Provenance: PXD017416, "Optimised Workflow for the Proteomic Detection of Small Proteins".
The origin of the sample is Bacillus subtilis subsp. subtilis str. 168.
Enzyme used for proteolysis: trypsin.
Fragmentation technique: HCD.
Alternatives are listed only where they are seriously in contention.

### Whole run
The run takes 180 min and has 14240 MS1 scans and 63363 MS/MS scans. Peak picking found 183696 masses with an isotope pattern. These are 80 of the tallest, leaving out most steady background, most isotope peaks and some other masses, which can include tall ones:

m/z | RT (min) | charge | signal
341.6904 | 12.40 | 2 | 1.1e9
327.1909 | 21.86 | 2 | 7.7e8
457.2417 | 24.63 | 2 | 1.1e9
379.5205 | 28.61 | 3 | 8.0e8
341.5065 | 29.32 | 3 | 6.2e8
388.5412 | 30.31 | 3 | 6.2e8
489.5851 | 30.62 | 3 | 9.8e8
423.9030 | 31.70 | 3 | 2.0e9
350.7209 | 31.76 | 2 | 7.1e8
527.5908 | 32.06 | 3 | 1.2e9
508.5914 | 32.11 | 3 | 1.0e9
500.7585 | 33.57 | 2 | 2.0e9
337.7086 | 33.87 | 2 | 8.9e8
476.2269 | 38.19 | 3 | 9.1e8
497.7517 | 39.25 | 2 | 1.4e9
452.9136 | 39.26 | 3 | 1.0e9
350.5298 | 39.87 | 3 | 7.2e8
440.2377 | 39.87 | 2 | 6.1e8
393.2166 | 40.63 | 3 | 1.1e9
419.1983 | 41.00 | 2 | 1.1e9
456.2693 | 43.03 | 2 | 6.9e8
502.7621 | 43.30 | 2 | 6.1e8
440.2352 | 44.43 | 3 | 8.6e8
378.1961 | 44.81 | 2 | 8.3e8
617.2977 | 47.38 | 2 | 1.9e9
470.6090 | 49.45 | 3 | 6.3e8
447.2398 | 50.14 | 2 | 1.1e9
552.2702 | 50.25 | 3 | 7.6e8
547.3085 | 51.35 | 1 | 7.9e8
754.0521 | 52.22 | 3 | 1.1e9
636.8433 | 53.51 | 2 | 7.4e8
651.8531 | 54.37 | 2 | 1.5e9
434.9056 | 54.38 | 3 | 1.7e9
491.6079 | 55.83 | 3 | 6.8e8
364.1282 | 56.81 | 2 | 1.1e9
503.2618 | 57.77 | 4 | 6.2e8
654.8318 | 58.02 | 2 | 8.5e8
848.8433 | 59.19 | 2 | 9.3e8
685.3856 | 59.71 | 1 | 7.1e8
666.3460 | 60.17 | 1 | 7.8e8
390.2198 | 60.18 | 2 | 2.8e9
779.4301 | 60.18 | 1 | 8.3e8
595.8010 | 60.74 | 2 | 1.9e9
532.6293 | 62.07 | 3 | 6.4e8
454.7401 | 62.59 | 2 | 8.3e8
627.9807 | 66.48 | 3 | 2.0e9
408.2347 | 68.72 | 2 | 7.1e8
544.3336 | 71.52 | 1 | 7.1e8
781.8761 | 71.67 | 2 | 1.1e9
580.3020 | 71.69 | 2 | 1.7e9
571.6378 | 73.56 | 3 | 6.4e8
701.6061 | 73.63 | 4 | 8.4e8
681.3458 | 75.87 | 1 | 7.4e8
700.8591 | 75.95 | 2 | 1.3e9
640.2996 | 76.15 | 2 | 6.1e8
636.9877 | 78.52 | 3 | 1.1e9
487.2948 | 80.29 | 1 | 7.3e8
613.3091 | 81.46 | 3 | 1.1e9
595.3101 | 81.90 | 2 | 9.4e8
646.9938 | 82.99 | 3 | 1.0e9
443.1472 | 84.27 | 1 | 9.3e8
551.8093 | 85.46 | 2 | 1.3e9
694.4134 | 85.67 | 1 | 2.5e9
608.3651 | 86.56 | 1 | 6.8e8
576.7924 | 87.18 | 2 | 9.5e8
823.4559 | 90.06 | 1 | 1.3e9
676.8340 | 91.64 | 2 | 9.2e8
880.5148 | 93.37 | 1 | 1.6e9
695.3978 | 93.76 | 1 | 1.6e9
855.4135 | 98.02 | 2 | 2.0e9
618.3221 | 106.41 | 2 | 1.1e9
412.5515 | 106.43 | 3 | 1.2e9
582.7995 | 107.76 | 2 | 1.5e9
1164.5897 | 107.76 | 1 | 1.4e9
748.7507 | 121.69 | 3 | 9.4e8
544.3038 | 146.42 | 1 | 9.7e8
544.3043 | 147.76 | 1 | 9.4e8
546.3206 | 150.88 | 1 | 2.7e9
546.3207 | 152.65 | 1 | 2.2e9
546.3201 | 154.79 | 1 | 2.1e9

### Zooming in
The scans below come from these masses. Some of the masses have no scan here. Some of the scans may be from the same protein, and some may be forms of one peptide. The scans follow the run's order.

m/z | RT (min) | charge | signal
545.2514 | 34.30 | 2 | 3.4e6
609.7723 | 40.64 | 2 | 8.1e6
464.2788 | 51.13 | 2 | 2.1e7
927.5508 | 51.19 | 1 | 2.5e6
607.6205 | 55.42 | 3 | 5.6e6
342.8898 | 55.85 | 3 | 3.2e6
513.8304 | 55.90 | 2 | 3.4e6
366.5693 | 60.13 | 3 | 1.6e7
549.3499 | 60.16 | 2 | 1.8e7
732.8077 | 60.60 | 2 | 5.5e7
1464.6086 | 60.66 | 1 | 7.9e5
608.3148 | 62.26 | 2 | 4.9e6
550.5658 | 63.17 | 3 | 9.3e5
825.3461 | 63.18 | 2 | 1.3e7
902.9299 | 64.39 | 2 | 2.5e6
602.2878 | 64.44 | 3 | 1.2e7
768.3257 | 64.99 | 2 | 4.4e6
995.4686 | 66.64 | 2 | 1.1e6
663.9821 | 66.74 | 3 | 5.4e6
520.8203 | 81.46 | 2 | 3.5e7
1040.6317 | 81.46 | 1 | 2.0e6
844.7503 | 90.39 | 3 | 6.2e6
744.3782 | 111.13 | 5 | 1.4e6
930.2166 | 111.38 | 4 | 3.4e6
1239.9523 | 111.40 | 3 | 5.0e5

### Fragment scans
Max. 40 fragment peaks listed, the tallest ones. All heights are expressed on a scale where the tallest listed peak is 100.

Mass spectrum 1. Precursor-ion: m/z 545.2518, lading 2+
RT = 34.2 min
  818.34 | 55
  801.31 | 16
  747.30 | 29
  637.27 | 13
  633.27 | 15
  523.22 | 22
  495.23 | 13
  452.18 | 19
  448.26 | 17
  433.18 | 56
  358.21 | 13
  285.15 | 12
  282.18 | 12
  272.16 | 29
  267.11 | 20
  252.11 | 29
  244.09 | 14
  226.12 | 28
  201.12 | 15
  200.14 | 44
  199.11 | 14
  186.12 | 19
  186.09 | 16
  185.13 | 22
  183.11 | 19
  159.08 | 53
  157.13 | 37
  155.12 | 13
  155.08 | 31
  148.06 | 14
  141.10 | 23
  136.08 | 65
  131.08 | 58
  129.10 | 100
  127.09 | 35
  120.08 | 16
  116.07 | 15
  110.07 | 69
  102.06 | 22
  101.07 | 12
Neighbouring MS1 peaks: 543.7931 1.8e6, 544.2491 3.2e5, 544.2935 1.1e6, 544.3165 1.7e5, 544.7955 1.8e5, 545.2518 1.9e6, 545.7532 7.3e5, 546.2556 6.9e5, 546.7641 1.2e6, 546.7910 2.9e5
Interpreted peaks: {"110.07": "immonium H", "136.08": "immonium Y", "131.08": "a(2)+", "433.18": "y(3)+", "818.34": "y(7)+", "159.08": "b(2)+", "272.16": "b(3)+", "747.30": "y(6)+", "102.06": "immonium E", "452.18": "internal NAEH", "801.31": "y(7)-NH3+", "633.27": "y(5)+"}
Leading candidate: SAIANAEHNY
Certainty: very high
Protein: Large ribosomal subunit protein uL22 (rplV, P42060)

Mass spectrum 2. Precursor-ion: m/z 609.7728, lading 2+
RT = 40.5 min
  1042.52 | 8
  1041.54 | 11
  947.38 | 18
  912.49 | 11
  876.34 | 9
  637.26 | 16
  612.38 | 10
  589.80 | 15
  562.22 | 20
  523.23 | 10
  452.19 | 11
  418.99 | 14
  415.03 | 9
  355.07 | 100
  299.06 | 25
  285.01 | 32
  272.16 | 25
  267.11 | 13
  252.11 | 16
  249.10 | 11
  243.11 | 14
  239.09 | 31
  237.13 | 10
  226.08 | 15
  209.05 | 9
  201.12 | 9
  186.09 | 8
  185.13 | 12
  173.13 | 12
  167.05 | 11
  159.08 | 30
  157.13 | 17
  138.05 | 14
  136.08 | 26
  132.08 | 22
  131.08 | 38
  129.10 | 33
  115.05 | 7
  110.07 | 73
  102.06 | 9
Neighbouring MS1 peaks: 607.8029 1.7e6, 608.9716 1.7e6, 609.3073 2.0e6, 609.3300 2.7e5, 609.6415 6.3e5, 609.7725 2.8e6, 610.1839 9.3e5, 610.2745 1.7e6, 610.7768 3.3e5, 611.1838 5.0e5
Compared with scan 1, the neutral mass is about 129.04 Da heavier. Shared peaks include scan 1's b(2)+ and b(3)+. Shifted by that mass: that scan's y(3)+ to 562.22 (y(4)+ here), y(6)+ to 876.34 (y(7)+ here), y(7)+ to 947.38 (y(8)+ here).
Interpreted peaks: {"110.07": "immonium H", "131.08": "a(2)+", "159.08": "b(2)+", "136.08": "immonium Y", "272.16": "b(3)+", "562.22": "y(4)+", "947.38": "y(8)+", "452.19": "internal NAEH", "876.34": "y(7)+", "102.06": "immonium E"}
Leading candidate: SAIANAEHNYE
Certainty: moderate
Protein: Large ribosomal subunit protein uL22 (rplV, P42060), if the peptide is right

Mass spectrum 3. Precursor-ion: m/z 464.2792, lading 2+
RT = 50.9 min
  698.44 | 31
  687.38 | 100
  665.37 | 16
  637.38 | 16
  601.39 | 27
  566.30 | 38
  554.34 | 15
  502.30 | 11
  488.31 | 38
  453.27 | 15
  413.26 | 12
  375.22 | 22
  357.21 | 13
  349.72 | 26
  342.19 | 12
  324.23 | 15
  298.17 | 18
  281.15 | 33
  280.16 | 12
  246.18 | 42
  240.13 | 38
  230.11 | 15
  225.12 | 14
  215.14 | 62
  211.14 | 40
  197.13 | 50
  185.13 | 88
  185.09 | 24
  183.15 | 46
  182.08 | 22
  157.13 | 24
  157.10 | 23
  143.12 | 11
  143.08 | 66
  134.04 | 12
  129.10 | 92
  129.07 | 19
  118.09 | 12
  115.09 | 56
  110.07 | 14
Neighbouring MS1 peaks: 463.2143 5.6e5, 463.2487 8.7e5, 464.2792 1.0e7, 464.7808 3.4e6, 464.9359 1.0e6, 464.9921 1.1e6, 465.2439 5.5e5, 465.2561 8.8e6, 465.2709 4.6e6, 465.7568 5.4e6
Interpreted peaks: {"143.08": "b(2)+", "115.09": "a(2)+", "246.18": "y(2)+", "488.31": "y(4)+", "698.44": "y(6)+", "601.39": "y(5)+", "349.72": "y(6)++", "375.22": "y(3)+", "298.17": "internal SPI", "230.11": "b(3)+", "453.27": "internal PIIE", "324.23": "internal PII", "357.21": "y(3)-H2O+", "280.16": "internal SPI-H2O", "118.09": "y(1)+"}
Leading candidate: AASPIIEKV
Certainty: very high
Protein: Large ribosomal subunit protein uL22 (rplV, P42060)

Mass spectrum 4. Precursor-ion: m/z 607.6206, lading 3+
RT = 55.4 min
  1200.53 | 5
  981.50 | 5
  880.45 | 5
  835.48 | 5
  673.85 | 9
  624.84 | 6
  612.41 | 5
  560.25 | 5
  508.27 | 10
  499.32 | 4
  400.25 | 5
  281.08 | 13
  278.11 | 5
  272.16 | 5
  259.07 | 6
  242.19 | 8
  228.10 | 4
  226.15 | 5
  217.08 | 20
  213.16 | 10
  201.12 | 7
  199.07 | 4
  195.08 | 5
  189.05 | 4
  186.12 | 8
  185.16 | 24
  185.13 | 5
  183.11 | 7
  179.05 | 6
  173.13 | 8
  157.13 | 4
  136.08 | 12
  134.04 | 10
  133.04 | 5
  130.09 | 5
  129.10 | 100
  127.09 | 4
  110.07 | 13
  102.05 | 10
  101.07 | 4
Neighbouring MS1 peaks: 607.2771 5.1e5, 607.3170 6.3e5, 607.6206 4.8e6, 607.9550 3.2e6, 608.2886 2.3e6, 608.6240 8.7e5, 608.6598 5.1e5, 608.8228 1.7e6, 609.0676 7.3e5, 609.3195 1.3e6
Interpreted peaks: {"185.16": "a(2)+", "217.08": "y(2)-CH4SO+", "110.07": "immonium H", "281.08": "y(2)+", "136.08": "immonium Y", "134.04": "y(1)+", "102.05": "immonium E", "213.16": "b(2)+", "624.84": "b(12)++", "272.16": "internal SAI", "612.41": "b(6)+", "400.25": "internal LKSA", "499.32": "b(5)+"}
Leading candidate: VLKSAIANAEHNYEM[Oxidation]D
Certainty: high
Protein: Large ribosomal subunit protein uL22 (rplV, P42060)

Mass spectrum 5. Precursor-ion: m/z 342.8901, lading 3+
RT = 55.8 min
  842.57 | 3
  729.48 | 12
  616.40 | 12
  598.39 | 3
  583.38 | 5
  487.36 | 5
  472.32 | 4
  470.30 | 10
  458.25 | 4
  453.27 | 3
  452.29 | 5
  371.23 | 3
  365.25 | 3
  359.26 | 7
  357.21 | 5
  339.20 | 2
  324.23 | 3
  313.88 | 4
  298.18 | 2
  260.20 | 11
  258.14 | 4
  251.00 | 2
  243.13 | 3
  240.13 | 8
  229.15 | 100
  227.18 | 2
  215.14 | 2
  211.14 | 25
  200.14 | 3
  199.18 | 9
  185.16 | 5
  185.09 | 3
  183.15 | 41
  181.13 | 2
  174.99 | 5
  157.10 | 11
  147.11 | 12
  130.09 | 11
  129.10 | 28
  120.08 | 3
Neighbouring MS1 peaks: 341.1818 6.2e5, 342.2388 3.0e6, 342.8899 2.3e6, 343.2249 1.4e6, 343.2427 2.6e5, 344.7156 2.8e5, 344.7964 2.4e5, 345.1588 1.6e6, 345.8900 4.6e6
Interpreted peaks: {"129.10": "y(1)-H2O+", "147.11": "y(1)+", "729.48": "y(6)+", "616.40": "y(5)+", "157.10": "a(2)+", "130.09": "y(1)-NH3+", "260.20": "y(2)+", "470.30": "internal IEKV", "359.26": "y(3)+", "357.21": "internal EKV", "487.36": "y(4)+", "313.88": "y(8)+++", "371.23": "internal IEK", "185.09": "b(2)+", "453.27": "internal PIIE", "324.23": "internal PII", "365.25": "y(6)++", "598.39": "y(5)-H2O+", "842.57": "y(7)+", "298.18": "b(3)+", "339.20": "internal EKV-H2O"}
Leading candidate: SPIIEKVLK
Certainty: very high
Protein: Large ribosomal subunit protein uL22 (rplV, P42060)

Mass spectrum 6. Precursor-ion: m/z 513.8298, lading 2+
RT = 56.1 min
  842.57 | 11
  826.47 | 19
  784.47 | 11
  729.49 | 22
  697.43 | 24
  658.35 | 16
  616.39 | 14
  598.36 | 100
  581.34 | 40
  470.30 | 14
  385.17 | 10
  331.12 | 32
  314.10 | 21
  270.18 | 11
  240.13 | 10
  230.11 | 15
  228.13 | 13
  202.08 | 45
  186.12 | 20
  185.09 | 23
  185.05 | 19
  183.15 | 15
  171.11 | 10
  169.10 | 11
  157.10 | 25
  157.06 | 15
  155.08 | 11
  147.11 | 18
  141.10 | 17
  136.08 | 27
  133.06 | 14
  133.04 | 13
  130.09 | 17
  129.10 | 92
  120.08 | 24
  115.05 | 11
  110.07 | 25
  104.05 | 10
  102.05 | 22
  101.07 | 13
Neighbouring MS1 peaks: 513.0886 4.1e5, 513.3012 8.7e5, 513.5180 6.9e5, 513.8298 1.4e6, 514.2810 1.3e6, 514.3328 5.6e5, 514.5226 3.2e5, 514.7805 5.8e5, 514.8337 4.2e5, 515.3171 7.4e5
Same neutral mass as scan 5, at another charge and at about the same time. The peaks in common include that scan's b(2)+, y(1)+, y(5)+, y(6)+ and y(7)+.
Interpreted peaks: {"129.10": "y(1)-H2O+", "157.10": "a(2)+", "185.09": "b(2)+", "102.05": "immonium E", "729.49": "y(6)+", "147.11": "y(1)+", "130.09": "y(1)-NH3+", "616.39": "y(5)+", "842.57": "y(7)+", "270.18": "a(3)+"}
Leading candidate: SPIIEKVLK
Certainty: moderate
Protein: Large ribosomal subunit protein uL22 (rplV, P42060), if the peptide is right

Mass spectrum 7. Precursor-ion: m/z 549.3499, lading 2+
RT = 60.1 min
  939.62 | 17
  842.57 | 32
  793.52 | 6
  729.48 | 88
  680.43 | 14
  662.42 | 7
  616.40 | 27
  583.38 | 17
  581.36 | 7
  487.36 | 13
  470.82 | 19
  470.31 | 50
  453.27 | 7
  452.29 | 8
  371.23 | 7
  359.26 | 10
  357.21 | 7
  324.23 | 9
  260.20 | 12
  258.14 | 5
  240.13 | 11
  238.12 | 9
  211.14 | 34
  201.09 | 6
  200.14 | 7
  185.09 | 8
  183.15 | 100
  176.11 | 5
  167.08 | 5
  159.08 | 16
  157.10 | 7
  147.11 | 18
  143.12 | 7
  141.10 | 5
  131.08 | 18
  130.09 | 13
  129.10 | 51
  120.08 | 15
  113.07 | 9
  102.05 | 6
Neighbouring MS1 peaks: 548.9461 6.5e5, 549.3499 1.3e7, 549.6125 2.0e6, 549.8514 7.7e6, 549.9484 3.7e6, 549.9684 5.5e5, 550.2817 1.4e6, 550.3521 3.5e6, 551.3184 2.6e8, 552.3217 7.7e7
Compared with scan 5, the neutral mass is about 71.04 Da heavier. Shared peaks include scan 5's y(1)+, y(2)+, y(3)+, y(4)+, y(5)+, y(6)+ and y(7)+.
Interpreted peaks: {"183.15": "internal PI-CO", "729.48": "y(6)+", "129.10": "y(1)-H2O+", "470.31": "y(8)++", "211.14": "internal PI", "842.57": "y(7)+", "616.40": "y(5)+", "147.11": "y(1)+", "131.08": "a(2)+", "939.62": "y(8)+", "159.08": "b(2)+", "680.43": "internal PIIEKV", "130.09": "y(1)-NH3+", "487.36": "y(4)+", "260.20": "y(2)+", "240.13": "internal EK-H2O", "359.26": "y(3)+", "238.12": "b(3)-H2O+", "324.23": "internal PII", "185.09": "internal SP", "371.23": "internal IEK", "357.21": "internal EKV", "453.27": "internal PIIE", "157.10": "internal SP-CO", "102.05": "immonium E", "258.14": "internal EK", "167.08": "internal SP-H2O"}
Leading candidate: ASPIIEKVLK
Certainty: very high
Protein: Large ribosomal subunit protein uL22 (rplV, P42060)

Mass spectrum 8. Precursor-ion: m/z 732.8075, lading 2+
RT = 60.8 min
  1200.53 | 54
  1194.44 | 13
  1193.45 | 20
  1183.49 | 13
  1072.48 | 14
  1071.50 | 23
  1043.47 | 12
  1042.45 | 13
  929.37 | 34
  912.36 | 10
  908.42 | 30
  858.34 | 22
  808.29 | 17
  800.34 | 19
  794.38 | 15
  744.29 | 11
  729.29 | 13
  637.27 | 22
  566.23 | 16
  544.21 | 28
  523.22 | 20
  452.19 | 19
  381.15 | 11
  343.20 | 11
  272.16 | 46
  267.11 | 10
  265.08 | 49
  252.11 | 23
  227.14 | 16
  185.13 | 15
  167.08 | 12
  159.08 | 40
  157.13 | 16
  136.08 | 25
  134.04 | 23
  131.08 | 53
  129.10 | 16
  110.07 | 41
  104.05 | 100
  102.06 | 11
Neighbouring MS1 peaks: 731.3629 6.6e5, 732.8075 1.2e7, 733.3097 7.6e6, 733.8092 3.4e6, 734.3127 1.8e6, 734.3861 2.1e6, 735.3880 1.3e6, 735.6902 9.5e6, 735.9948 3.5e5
Relative to scan 1, the neutral mass is about 375.11 Da heavier. The peaks in common include scan 1's b(2)+ and b(3)+. Shifted by that mass: scan 1's y(3)+ to 808.29 (y(6)+ here), y(7)+ to 1193.45 (y(10)+ here).
Interpreted peaks: {"104.05": "immonium M", "1200.53": "b(11)+", "131.08": "a(2)+", "265.08": "y(2)+", "272.16": "b(3)+", "110.07": "immonium H", "159.08": "b(2)+", "908.42": "b(9)+", "544.21": "internal EHNY", "136.08": "immonium Y", "252.11": "internal HN", "134.04": "y(1)+", "1193.45": "y(10)+", "452.19": "internal NAEH", "808.29": "y(6)+", "157.13": "internal AI-CO", "185.13": "internal AI", "794.38": "b(8)+", "1183.49": "b(11)-NH3+", "102.06": "immonium E", "381.15": "internal EHN", "343.20": "b(4)+", "267.11": "internal EH"}
Leading candidate: SAIANAEHNYEMD
Certainty: very high
Protein: Large ribosomal subunit protein uL22 (rplV, P42060)

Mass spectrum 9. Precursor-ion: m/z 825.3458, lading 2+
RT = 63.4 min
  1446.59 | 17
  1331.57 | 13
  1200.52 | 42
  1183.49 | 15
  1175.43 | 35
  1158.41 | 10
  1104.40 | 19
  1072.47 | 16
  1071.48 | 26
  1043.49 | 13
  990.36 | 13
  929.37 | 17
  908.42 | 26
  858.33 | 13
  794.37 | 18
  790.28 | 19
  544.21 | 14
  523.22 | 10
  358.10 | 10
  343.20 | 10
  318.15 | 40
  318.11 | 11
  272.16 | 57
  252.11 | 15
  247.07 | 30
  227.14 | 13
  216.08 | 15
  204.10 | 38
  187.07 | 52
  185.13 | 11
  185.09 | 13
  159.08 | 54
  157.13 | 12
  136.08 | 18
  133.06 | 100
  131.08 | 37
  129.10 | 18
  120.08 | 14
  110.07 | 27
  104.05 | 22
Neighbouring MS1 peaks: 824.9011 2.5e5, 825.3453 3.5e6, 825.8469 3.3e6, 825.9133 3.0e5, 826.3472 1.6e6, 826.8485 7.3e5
Compared with scan 8, the neutral mass is about 185.08 Da heavier. Recurring here: scan 8's b(2)+, b(3)+, b(4)+, b(8)+, b(9)+ and b(11)+.
Interpreted peaks: {"133.06": "y(1)+", "272.16": "b(3)+", "159.08": "b(2)+", "187.07": "y(2)-NH3+", "1200.52": "b(11)+", "204.10": "y(2)+", "131.08": "a(2)+", "1175.43": "y(10)-H2O+", "247.07": "internal MD", "110.07": "immonium H", "1071.48": "b(10)+", "908.42": "b(9)+", "104.05": "immonium M", "1104.40": "y(9)-H2O+", "136.08": "immonium Y", "794.37": "b(8)+", "1446.59": "b(13)+", "1183.49": "b(11)-NH3+", "252.11": "internal HN", "544.21": "internal EHNY", "1043.49": "a(10)+", "1331.57": "b(12)+", "157.13": "internal AI-CO", "318.11": "internal MDA", "185.13": "internal AI", "343.20": "b(4)+"}
Leading candidate: SAIANAEHNYEMDAN
Certainty: very high
Protein: Large ribosomal subunit protein uL22 (rplV, P42060)

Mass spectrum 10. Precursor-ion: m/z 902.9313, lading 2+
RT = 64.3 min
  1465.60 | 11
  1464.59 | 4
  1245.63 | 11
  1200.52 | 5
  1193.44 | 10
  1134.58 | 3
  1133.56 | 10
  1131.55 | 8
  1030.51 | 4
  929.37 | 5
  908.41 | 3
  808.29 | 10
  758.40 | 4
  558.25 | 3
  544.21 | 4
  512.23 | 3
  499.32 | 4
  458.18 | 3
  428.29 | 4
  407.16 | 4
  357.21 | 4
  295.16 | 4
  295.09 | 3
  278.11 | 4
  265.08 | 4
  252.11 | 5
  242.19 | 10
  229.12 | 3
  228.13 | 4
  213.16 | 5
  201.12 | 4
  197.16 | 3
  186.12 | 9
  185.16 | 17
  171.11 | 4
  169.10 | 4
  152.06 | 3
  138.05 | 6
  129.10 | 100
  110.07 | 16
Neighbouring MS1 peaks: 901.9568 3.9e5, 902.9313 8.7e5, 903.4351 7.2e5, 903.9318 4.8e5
Against scan 4, this peptide measures about 15.99 Da lighter. Shared peaks include scan 4's b(2)+ and b(5)+. Moved by the same mass: scan 4's y(2)+ to 265.08.
Interpreted peaks: {"185.16": "a(2)+", "110.07": "immonium H", "808.29": "y(6)+", "1193.44": "y(10)+", "213.16": "b(2)+", "265.08": "y(2)+", "428.29": "b(4)+", "407.16": "internal NYE", "499.32": "b(5)+", "544.21": "internal EHNY", "1464.59": "y(13)+"}
Leading candidate: VLKSAIANAEHNYEMD
Certainty: high
Protein: Large ribosomal subunit protein uL22 (rplV, P42060)

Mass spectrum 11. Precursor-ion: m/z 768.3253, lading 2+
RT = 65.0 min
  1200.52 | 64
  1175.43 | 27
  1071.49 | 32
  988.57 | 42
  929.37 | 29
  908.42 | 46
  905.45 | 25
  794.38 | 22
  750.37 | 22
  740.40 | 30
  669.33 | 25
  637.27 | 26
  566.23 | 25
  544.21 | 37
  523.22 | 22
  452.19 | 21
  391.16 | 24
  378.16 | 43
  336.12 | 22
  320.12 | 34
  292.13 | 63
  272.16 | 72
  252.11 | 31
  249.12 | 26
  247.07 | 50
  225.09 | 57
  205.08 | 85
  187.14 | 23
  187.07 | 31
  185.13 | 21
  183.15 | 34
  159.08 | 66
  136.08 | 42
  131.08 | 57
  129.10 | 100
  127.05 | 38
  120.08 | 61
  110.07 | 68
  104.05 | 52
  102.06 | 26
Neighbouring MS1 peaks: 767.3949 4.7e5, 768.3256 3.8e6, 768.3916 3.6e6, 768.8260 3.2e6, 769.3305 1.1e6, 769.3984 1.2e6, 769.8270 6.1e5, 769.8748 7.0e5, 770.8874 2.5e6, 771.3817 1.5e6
Relative to scan 8, the neutral mass is about 71.04 Da heavier. Shared peaks include that scan's b(2)+, b(3)+, b(8)+, b(9)+ and b(11)+. Moved by the same mass: scan 8's y(1)+ to 205.08 (y(2)+ here), y(2)+ to 336.12 (y(3)+ here).
Interpreted peaks: {"205.08": "y(2)+", "272.16": "b(3)+", "110.07": "immonium H", "159.08": "b(2)+", "1200.52": "b(11)+", "131.08": "a(2)+", "104.05": "immonium M", "247.07": "internal MD", "908.42": "b(9)+", "136.08": "immonium Y", "544.21": "internal EHNY", "1071.49": "b(10)+", "187.07": "y(2)-H2O+", "252.11": "internal HN", "1175.43": "y(10)-H2O+", "102.06": "immonium E", "794.38": "b(8)+", "336.12": "y(3)+", "185.13": "internal AI", "452.19": "internal NAEH"}
Leading candidate: SAIANAEHNYEMDA
Certainty: very high
Protein: Large ribosomal subunit protein uL22 (rplV, P42060)

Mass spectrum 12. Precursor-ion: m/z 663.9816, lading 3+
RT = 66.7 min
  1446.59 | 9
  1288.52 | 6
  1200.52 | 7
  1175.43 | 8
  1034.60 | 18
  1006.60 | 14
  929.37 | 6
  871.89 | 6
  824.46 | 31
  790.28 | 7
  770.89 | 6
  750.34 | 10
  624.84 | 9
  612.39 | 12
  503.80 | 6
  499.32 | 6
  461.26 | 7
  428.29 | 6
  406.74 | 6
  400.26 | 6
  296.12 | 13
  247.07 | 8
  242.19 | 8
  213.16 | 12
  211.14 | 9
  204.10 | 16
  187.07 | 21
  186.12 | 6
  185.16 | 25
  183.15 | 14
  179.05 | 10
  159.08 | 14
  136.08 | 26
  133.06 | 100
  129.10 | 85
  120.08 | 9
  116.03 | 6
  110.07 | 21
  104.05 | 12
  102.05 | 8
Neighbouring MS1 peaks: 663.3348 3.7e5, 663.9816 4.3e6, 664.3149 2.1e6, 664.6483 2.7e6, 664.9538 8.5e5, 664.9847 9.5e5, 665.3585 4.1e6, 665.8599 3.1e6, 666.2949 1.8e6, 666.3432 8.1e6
Compared with scan 10, the neutral mass is about 185.07 Da heavier. The peaks in common include that scan's b(2)+, b(4)+ and b(5)+.
Interpreted peaks: {"133.06": "y(1)+", "136.08": "immonium Y", "185.16": "a(2)+", "110.07": "immonium H", "187.07": "y(2)-NH3+", "204.10": "y(2)+", "159.08": "internal SA", "213.16": "b(2)+", "104.05": "immonium M", "624.84": "b(12)++", "247.07": "internal MD", "102.05": "immonium E", "1175.43": "y(10)-H2O+", "242.19": "internal LK", "400.26": "internal LKSA", "116.03": "y(1)-NH3+", "499.32": "b(5)+", "428.29": "b(4)+", "770.89": "b(14)++"}
Leading candidate: VLKSAIANAEHNYEMDAN
Certainty: high
Protein: Large ribosomal subunit protein uL22 (rplV, P42060)

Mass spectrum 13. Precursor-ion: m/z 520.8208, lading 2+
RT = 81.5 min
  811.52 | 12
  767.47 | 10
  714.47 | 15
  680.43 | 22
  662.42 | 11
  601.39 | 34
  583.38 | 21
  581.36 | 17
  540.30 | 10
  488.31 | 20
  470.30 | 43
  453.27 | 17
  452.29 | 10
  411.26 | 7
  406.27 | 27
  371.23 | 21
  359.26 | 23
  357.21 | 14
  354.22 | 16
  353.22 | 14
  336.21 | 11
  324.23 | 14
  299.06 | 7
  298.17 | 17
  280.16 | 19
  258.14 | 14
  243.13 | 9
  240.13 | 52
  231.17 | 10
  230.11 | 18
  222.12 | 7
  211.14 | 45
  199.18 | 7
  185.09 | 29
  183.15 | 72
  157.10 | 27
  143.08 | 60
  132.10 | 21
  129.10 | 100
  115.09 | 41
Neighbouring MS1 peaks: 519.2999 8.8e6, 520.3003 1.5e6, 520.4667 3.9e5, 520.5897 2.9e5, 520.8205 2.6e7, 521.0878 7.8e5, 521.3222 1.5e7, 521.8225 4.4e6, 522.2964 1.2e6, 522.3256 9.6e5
Against scan 3, this peptide measures about 113.08 Da heavier. Recurring here: that scan's b(2)+ and b(3)+. Moved by the same mass: scan 3's y(1)+ to 231.17 (y(2)+ here), y(2)+ to 359.26 (y(3)+ here), y(3)+ to 488.31 (y(4)+ here), y(4)+ to 601.39 (y(5)+ here), y(5)+ to 714.47 (y(6)+ here).
Interpreted peaks: {"143.08": "b(2)+", "470.30": "y(4)-H2O+", "115.09": "a(2)+", "601.39": "y(5)+", "406.27": "y(7)++", "359.26": "y(3)+", "680.43": "internal PIIEKV", "371.23": "internal IEK", "132.10": "y(1)+", "583.38": "y(5)-H2O+", "488.31": "y(4)+", "280.16": "internal SPI-H2O", "230.11": "b(3)+", "453.27": "internal PIIE", "298.17": "internal SPI", "581.36": "internal PIIEK", "714.47": "y(6)+", "324.23": "internal PII", "353.22": "internal IEK-H2O", "357.21": "internal EKV", "811.52": "y(7)+", "231.17": "y(2)+", "411.26": "internal SPII"}
Leading candidate: AASPIIEKVL
Certainty: very high
Protein: Large ribosomal subunit protein uL22 (rplV, P42060)

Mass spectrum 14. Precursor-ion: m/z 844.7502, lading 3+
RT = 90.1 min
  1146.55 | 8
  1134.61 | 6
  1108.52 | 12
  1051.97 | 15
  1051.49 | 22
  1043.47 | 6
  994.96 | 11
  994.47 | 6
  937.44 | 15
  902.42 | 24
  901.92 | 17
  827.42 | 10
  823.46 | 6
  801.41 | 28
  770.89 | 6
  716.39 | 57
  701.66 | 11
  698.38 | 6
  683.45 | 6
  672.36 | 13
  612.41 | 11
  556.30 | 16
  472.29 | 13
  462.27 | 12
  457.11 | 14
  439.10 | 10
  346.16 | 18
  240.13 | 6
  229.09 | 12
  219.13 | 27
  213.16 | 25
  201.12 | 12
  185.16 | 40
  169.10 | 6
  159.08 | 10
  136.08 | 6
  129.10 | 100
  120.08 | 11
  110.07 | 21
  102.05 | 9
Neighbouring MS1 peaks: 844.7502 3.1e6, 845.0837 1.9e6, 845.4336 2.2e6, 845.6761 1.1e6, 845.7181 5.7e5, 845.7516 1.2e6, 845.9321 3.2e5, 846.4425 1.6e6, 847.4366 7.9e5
Interpreted peaks: {"185.16": "a(2)+", "219.13": "y(2)+", "213.16": "b(2)+", "902.42": "b(16)++ isotope", "1051.49": "b(19)++", "110.07": "immonium H", "901.92": "b(16)++", "937.44": "b(17)++", "201.12": "y(2)-H2O+", "994.96": "b(18)++ isotope", "612.41": "b(6)+", "827.42": "y(8)-H2O+", "102.05": "immonium E", "994.47": "b(18)++", "1134.61": "b(11)+", "770.89": "b(14)++", "683.45": "b(7)+", "136.08": "immonium Y"}
Leading candidate: VLKSAIANAEHNYEM[Oxidation]DANNLVIS
Certainty: high
Protein: Large ribosomal subunit protein uL22 (rplV, P42060)

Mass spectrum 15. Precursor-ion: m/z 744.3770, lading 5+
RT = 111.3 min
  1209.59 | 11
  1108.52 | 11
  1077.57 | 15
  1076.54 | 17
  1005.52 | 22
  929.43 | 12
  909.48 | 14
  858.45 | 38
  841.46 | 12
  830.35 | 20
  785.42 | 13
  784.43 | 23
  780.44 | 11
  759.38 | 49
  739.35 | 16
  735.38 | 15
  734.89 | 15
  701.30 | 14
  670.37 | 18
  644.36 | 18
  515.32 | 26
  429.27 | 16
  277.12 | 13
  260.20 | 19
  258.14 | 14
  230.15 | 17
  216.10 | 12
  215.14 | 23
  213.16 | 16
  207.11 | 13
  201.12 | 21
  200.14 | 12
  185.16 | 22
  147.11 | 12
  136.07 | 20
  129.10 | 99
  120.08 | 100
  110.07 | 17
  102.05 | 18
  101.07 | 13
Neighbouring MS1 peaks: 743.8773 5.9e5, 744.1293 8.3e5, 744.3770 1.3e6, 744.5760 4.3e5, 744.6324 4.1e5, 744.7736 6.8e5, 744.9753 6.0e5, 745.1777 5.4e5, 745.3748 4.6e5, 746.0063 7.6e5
Interpreted peaks: {"120.08": "immonium F", "129.10": "y(1)-H2O+", "759.38": "y(7)+", "858.45": "y(8)+", "515.32": "y(5)+", "215.14": "internal TL", "185.16": "a(2)+", "1005.52": "y(9)+", "201.12": "internal IS", "136.07": "immonium Y", "260.20": "y(2)+", "102.05": "immonium E", "644.36": "y(6)+", "110.07": "immonium H", "213.16": "b(2)+", "101.07": "immonium Q", "147.11": "y(1)+", "216.10": "internal SQ"}
Leading candidate: VLKSAIANAEHNYEM[Oxidation]DANNLVISQAFVDEGPTLK
Certainty: high
Protein: Large ribosomal subunit protein uL22 (rplV, P42060)

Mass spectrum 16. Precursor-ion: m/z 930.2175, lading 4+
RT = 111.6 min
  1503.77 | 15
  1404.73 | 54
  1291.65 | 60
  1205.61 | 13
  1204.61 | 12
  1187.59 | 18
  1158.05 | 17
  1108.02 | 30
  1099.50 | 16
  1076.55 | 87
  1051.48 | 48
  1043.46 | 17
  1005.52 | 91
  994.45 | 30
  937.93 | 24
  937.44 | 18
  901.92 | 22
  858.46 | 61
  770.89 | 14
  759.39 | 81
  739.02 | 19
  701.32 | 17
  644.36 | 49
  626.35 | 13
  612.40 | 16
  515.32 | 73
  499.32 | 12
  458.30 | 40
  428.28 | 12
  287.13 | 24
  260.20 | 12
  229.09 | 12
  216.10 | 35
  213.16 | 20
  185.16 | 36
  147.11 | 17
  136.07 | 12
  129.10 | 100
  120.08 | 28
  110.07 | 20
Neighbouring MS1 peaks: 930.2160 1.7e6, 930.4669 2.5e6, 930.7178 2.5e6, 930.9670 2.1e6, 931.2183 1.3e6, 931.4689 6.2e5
Same neutral mass as scan 15, at another charge and at about the same time. Recurring here: that scan's b(2)+, y(1)+, y(2)+, y(5)+, y(6)+, y(7)+, y(8)+ and y(9)+.
Interpreted peaks: {"129.10": "y(1)-H2O+", "1005.52": "y(9)+", "1076.55": "y(10)+", "759.39": "y(7)+", "515.32": "y(5)+", "858.46": "y(8)+", "1291.65": "y(12)+", "1404.73": "y(13)+", "644.36": "y(6)+", "1051.48": "b(19)++", "458.30": "y(4)+", "185.16": "a(2)+", "216.10": "internal SQ", "1108.02": "b(20)++", "994.45": "b(18)++", "120.08": "immonium F", "287.13": "internal SQA", "901.92": "b(16)++", "213.16": "b(2)+", "110.07": "immonium H", "739.02": "b(20)+++", "937.44": "b(17)++", "1187.59": "y(11)-NH3+", "147.11": "y(1)+", "701.32": "b(19)+++", "612.40": "b(6)+", "1099.50": "b(20)-NH3++", "770.89": "b(14)++", "626.35": "y(6)-H2O+", "1205.61": "y(11)+ isotope", "229.09": "internal NN", "260.20": "y(2)+", "136.07": "immonium Y", "1204.61": "y(11)+", "499.32": "b(5)+", "428.28": "b(4)+"}
Leading candidate: VLKSAIANAEHNYEM[Oxidation]DANNLVISQAFVDEGPTLK
Certainty: very high
Protein: Large ribosomal subunit protein uL22 (rplV, P42060)

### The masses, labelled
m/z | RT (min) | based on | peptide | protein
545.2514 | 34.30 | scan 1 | SAIANAEHNY | rplV
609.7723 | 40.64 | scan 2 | SAIANAEHNYE (uncertain) | rplV, if the peptide is right
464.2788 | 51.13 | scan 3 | AASPIIEKV | rplV
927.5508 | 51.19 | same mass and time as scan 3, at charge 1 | AASPIIEKV | rplV
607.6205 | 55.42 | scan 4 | VLKSAIANAEHNYEM[Oxidation]D | rplV
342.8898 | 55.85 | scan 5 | SPIIEKVLK | rplV
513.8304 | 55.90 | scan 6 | SPIIEKVLK (uncertain) | rplV, if the peptide is right
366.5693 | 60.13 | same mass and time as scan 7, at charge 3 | ASPIIEKVLK | rplV
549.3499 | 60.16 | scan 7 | ASPIIEKVLK | rplV
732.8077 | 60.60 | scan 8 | SAIANAEHNYEMD | rplV
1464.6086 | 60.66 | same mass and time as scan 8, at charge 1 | SAIANAEHNYEMD | rplV
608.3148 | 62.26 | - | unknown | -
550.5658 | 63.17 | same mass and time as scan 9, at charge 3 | SAIANAEHNYEMDAN | rplV
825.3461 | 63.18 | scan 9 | SAIANAEHNYEMDAN | rplV
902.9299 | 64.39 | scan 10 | VLKSAIANAEHNYEMD | rplV
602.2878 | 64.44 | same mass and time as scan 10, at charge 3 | VLKSAIANAEHNYEMD | rplV
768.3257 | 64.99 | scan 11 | SAIANAEHNYEMDA | rplV
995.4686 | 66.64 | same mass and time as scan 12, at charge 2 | VLKSAIANAEHNYEMDAN | rplV
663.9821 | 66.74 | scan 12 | VLKSAIANAEHNYEMDAN | rplV
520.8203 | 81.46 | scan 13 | AASPIIEKVL | rplV
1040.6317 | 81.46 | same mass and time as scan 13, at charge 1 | AASPIIEKVL | rplV
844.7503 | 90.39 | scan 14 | VLKSAIANAEHNYEM[Oxidation]DANNLVIS | rplV
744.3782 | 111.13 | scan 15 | VLKSAIANAEHNYEM[Oxidation]DANNLVISQAFVDEGPTLK | rplV
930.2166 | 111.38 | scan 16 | VLKSAIANAEHNYEM[Oxidation]DANNLVISQAFVDEGPTLK | rplV
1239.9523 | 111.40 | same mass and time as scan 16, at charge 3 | VLKSAIANAEHNYEM[Oxidation]DANNLVISQAFVDEGPTLK | rplV

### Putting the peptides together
- Scans 1, 3, 4, 5, 7, 8, 9, 10, 11, 12, 13, 14, 15 and 16: 12 peptides of Large ribosomal subunit protein uL22 (rplV, P42060). These scans cover residues 42-83 of its 113 residues. Scans 2 and 6 may belong here too.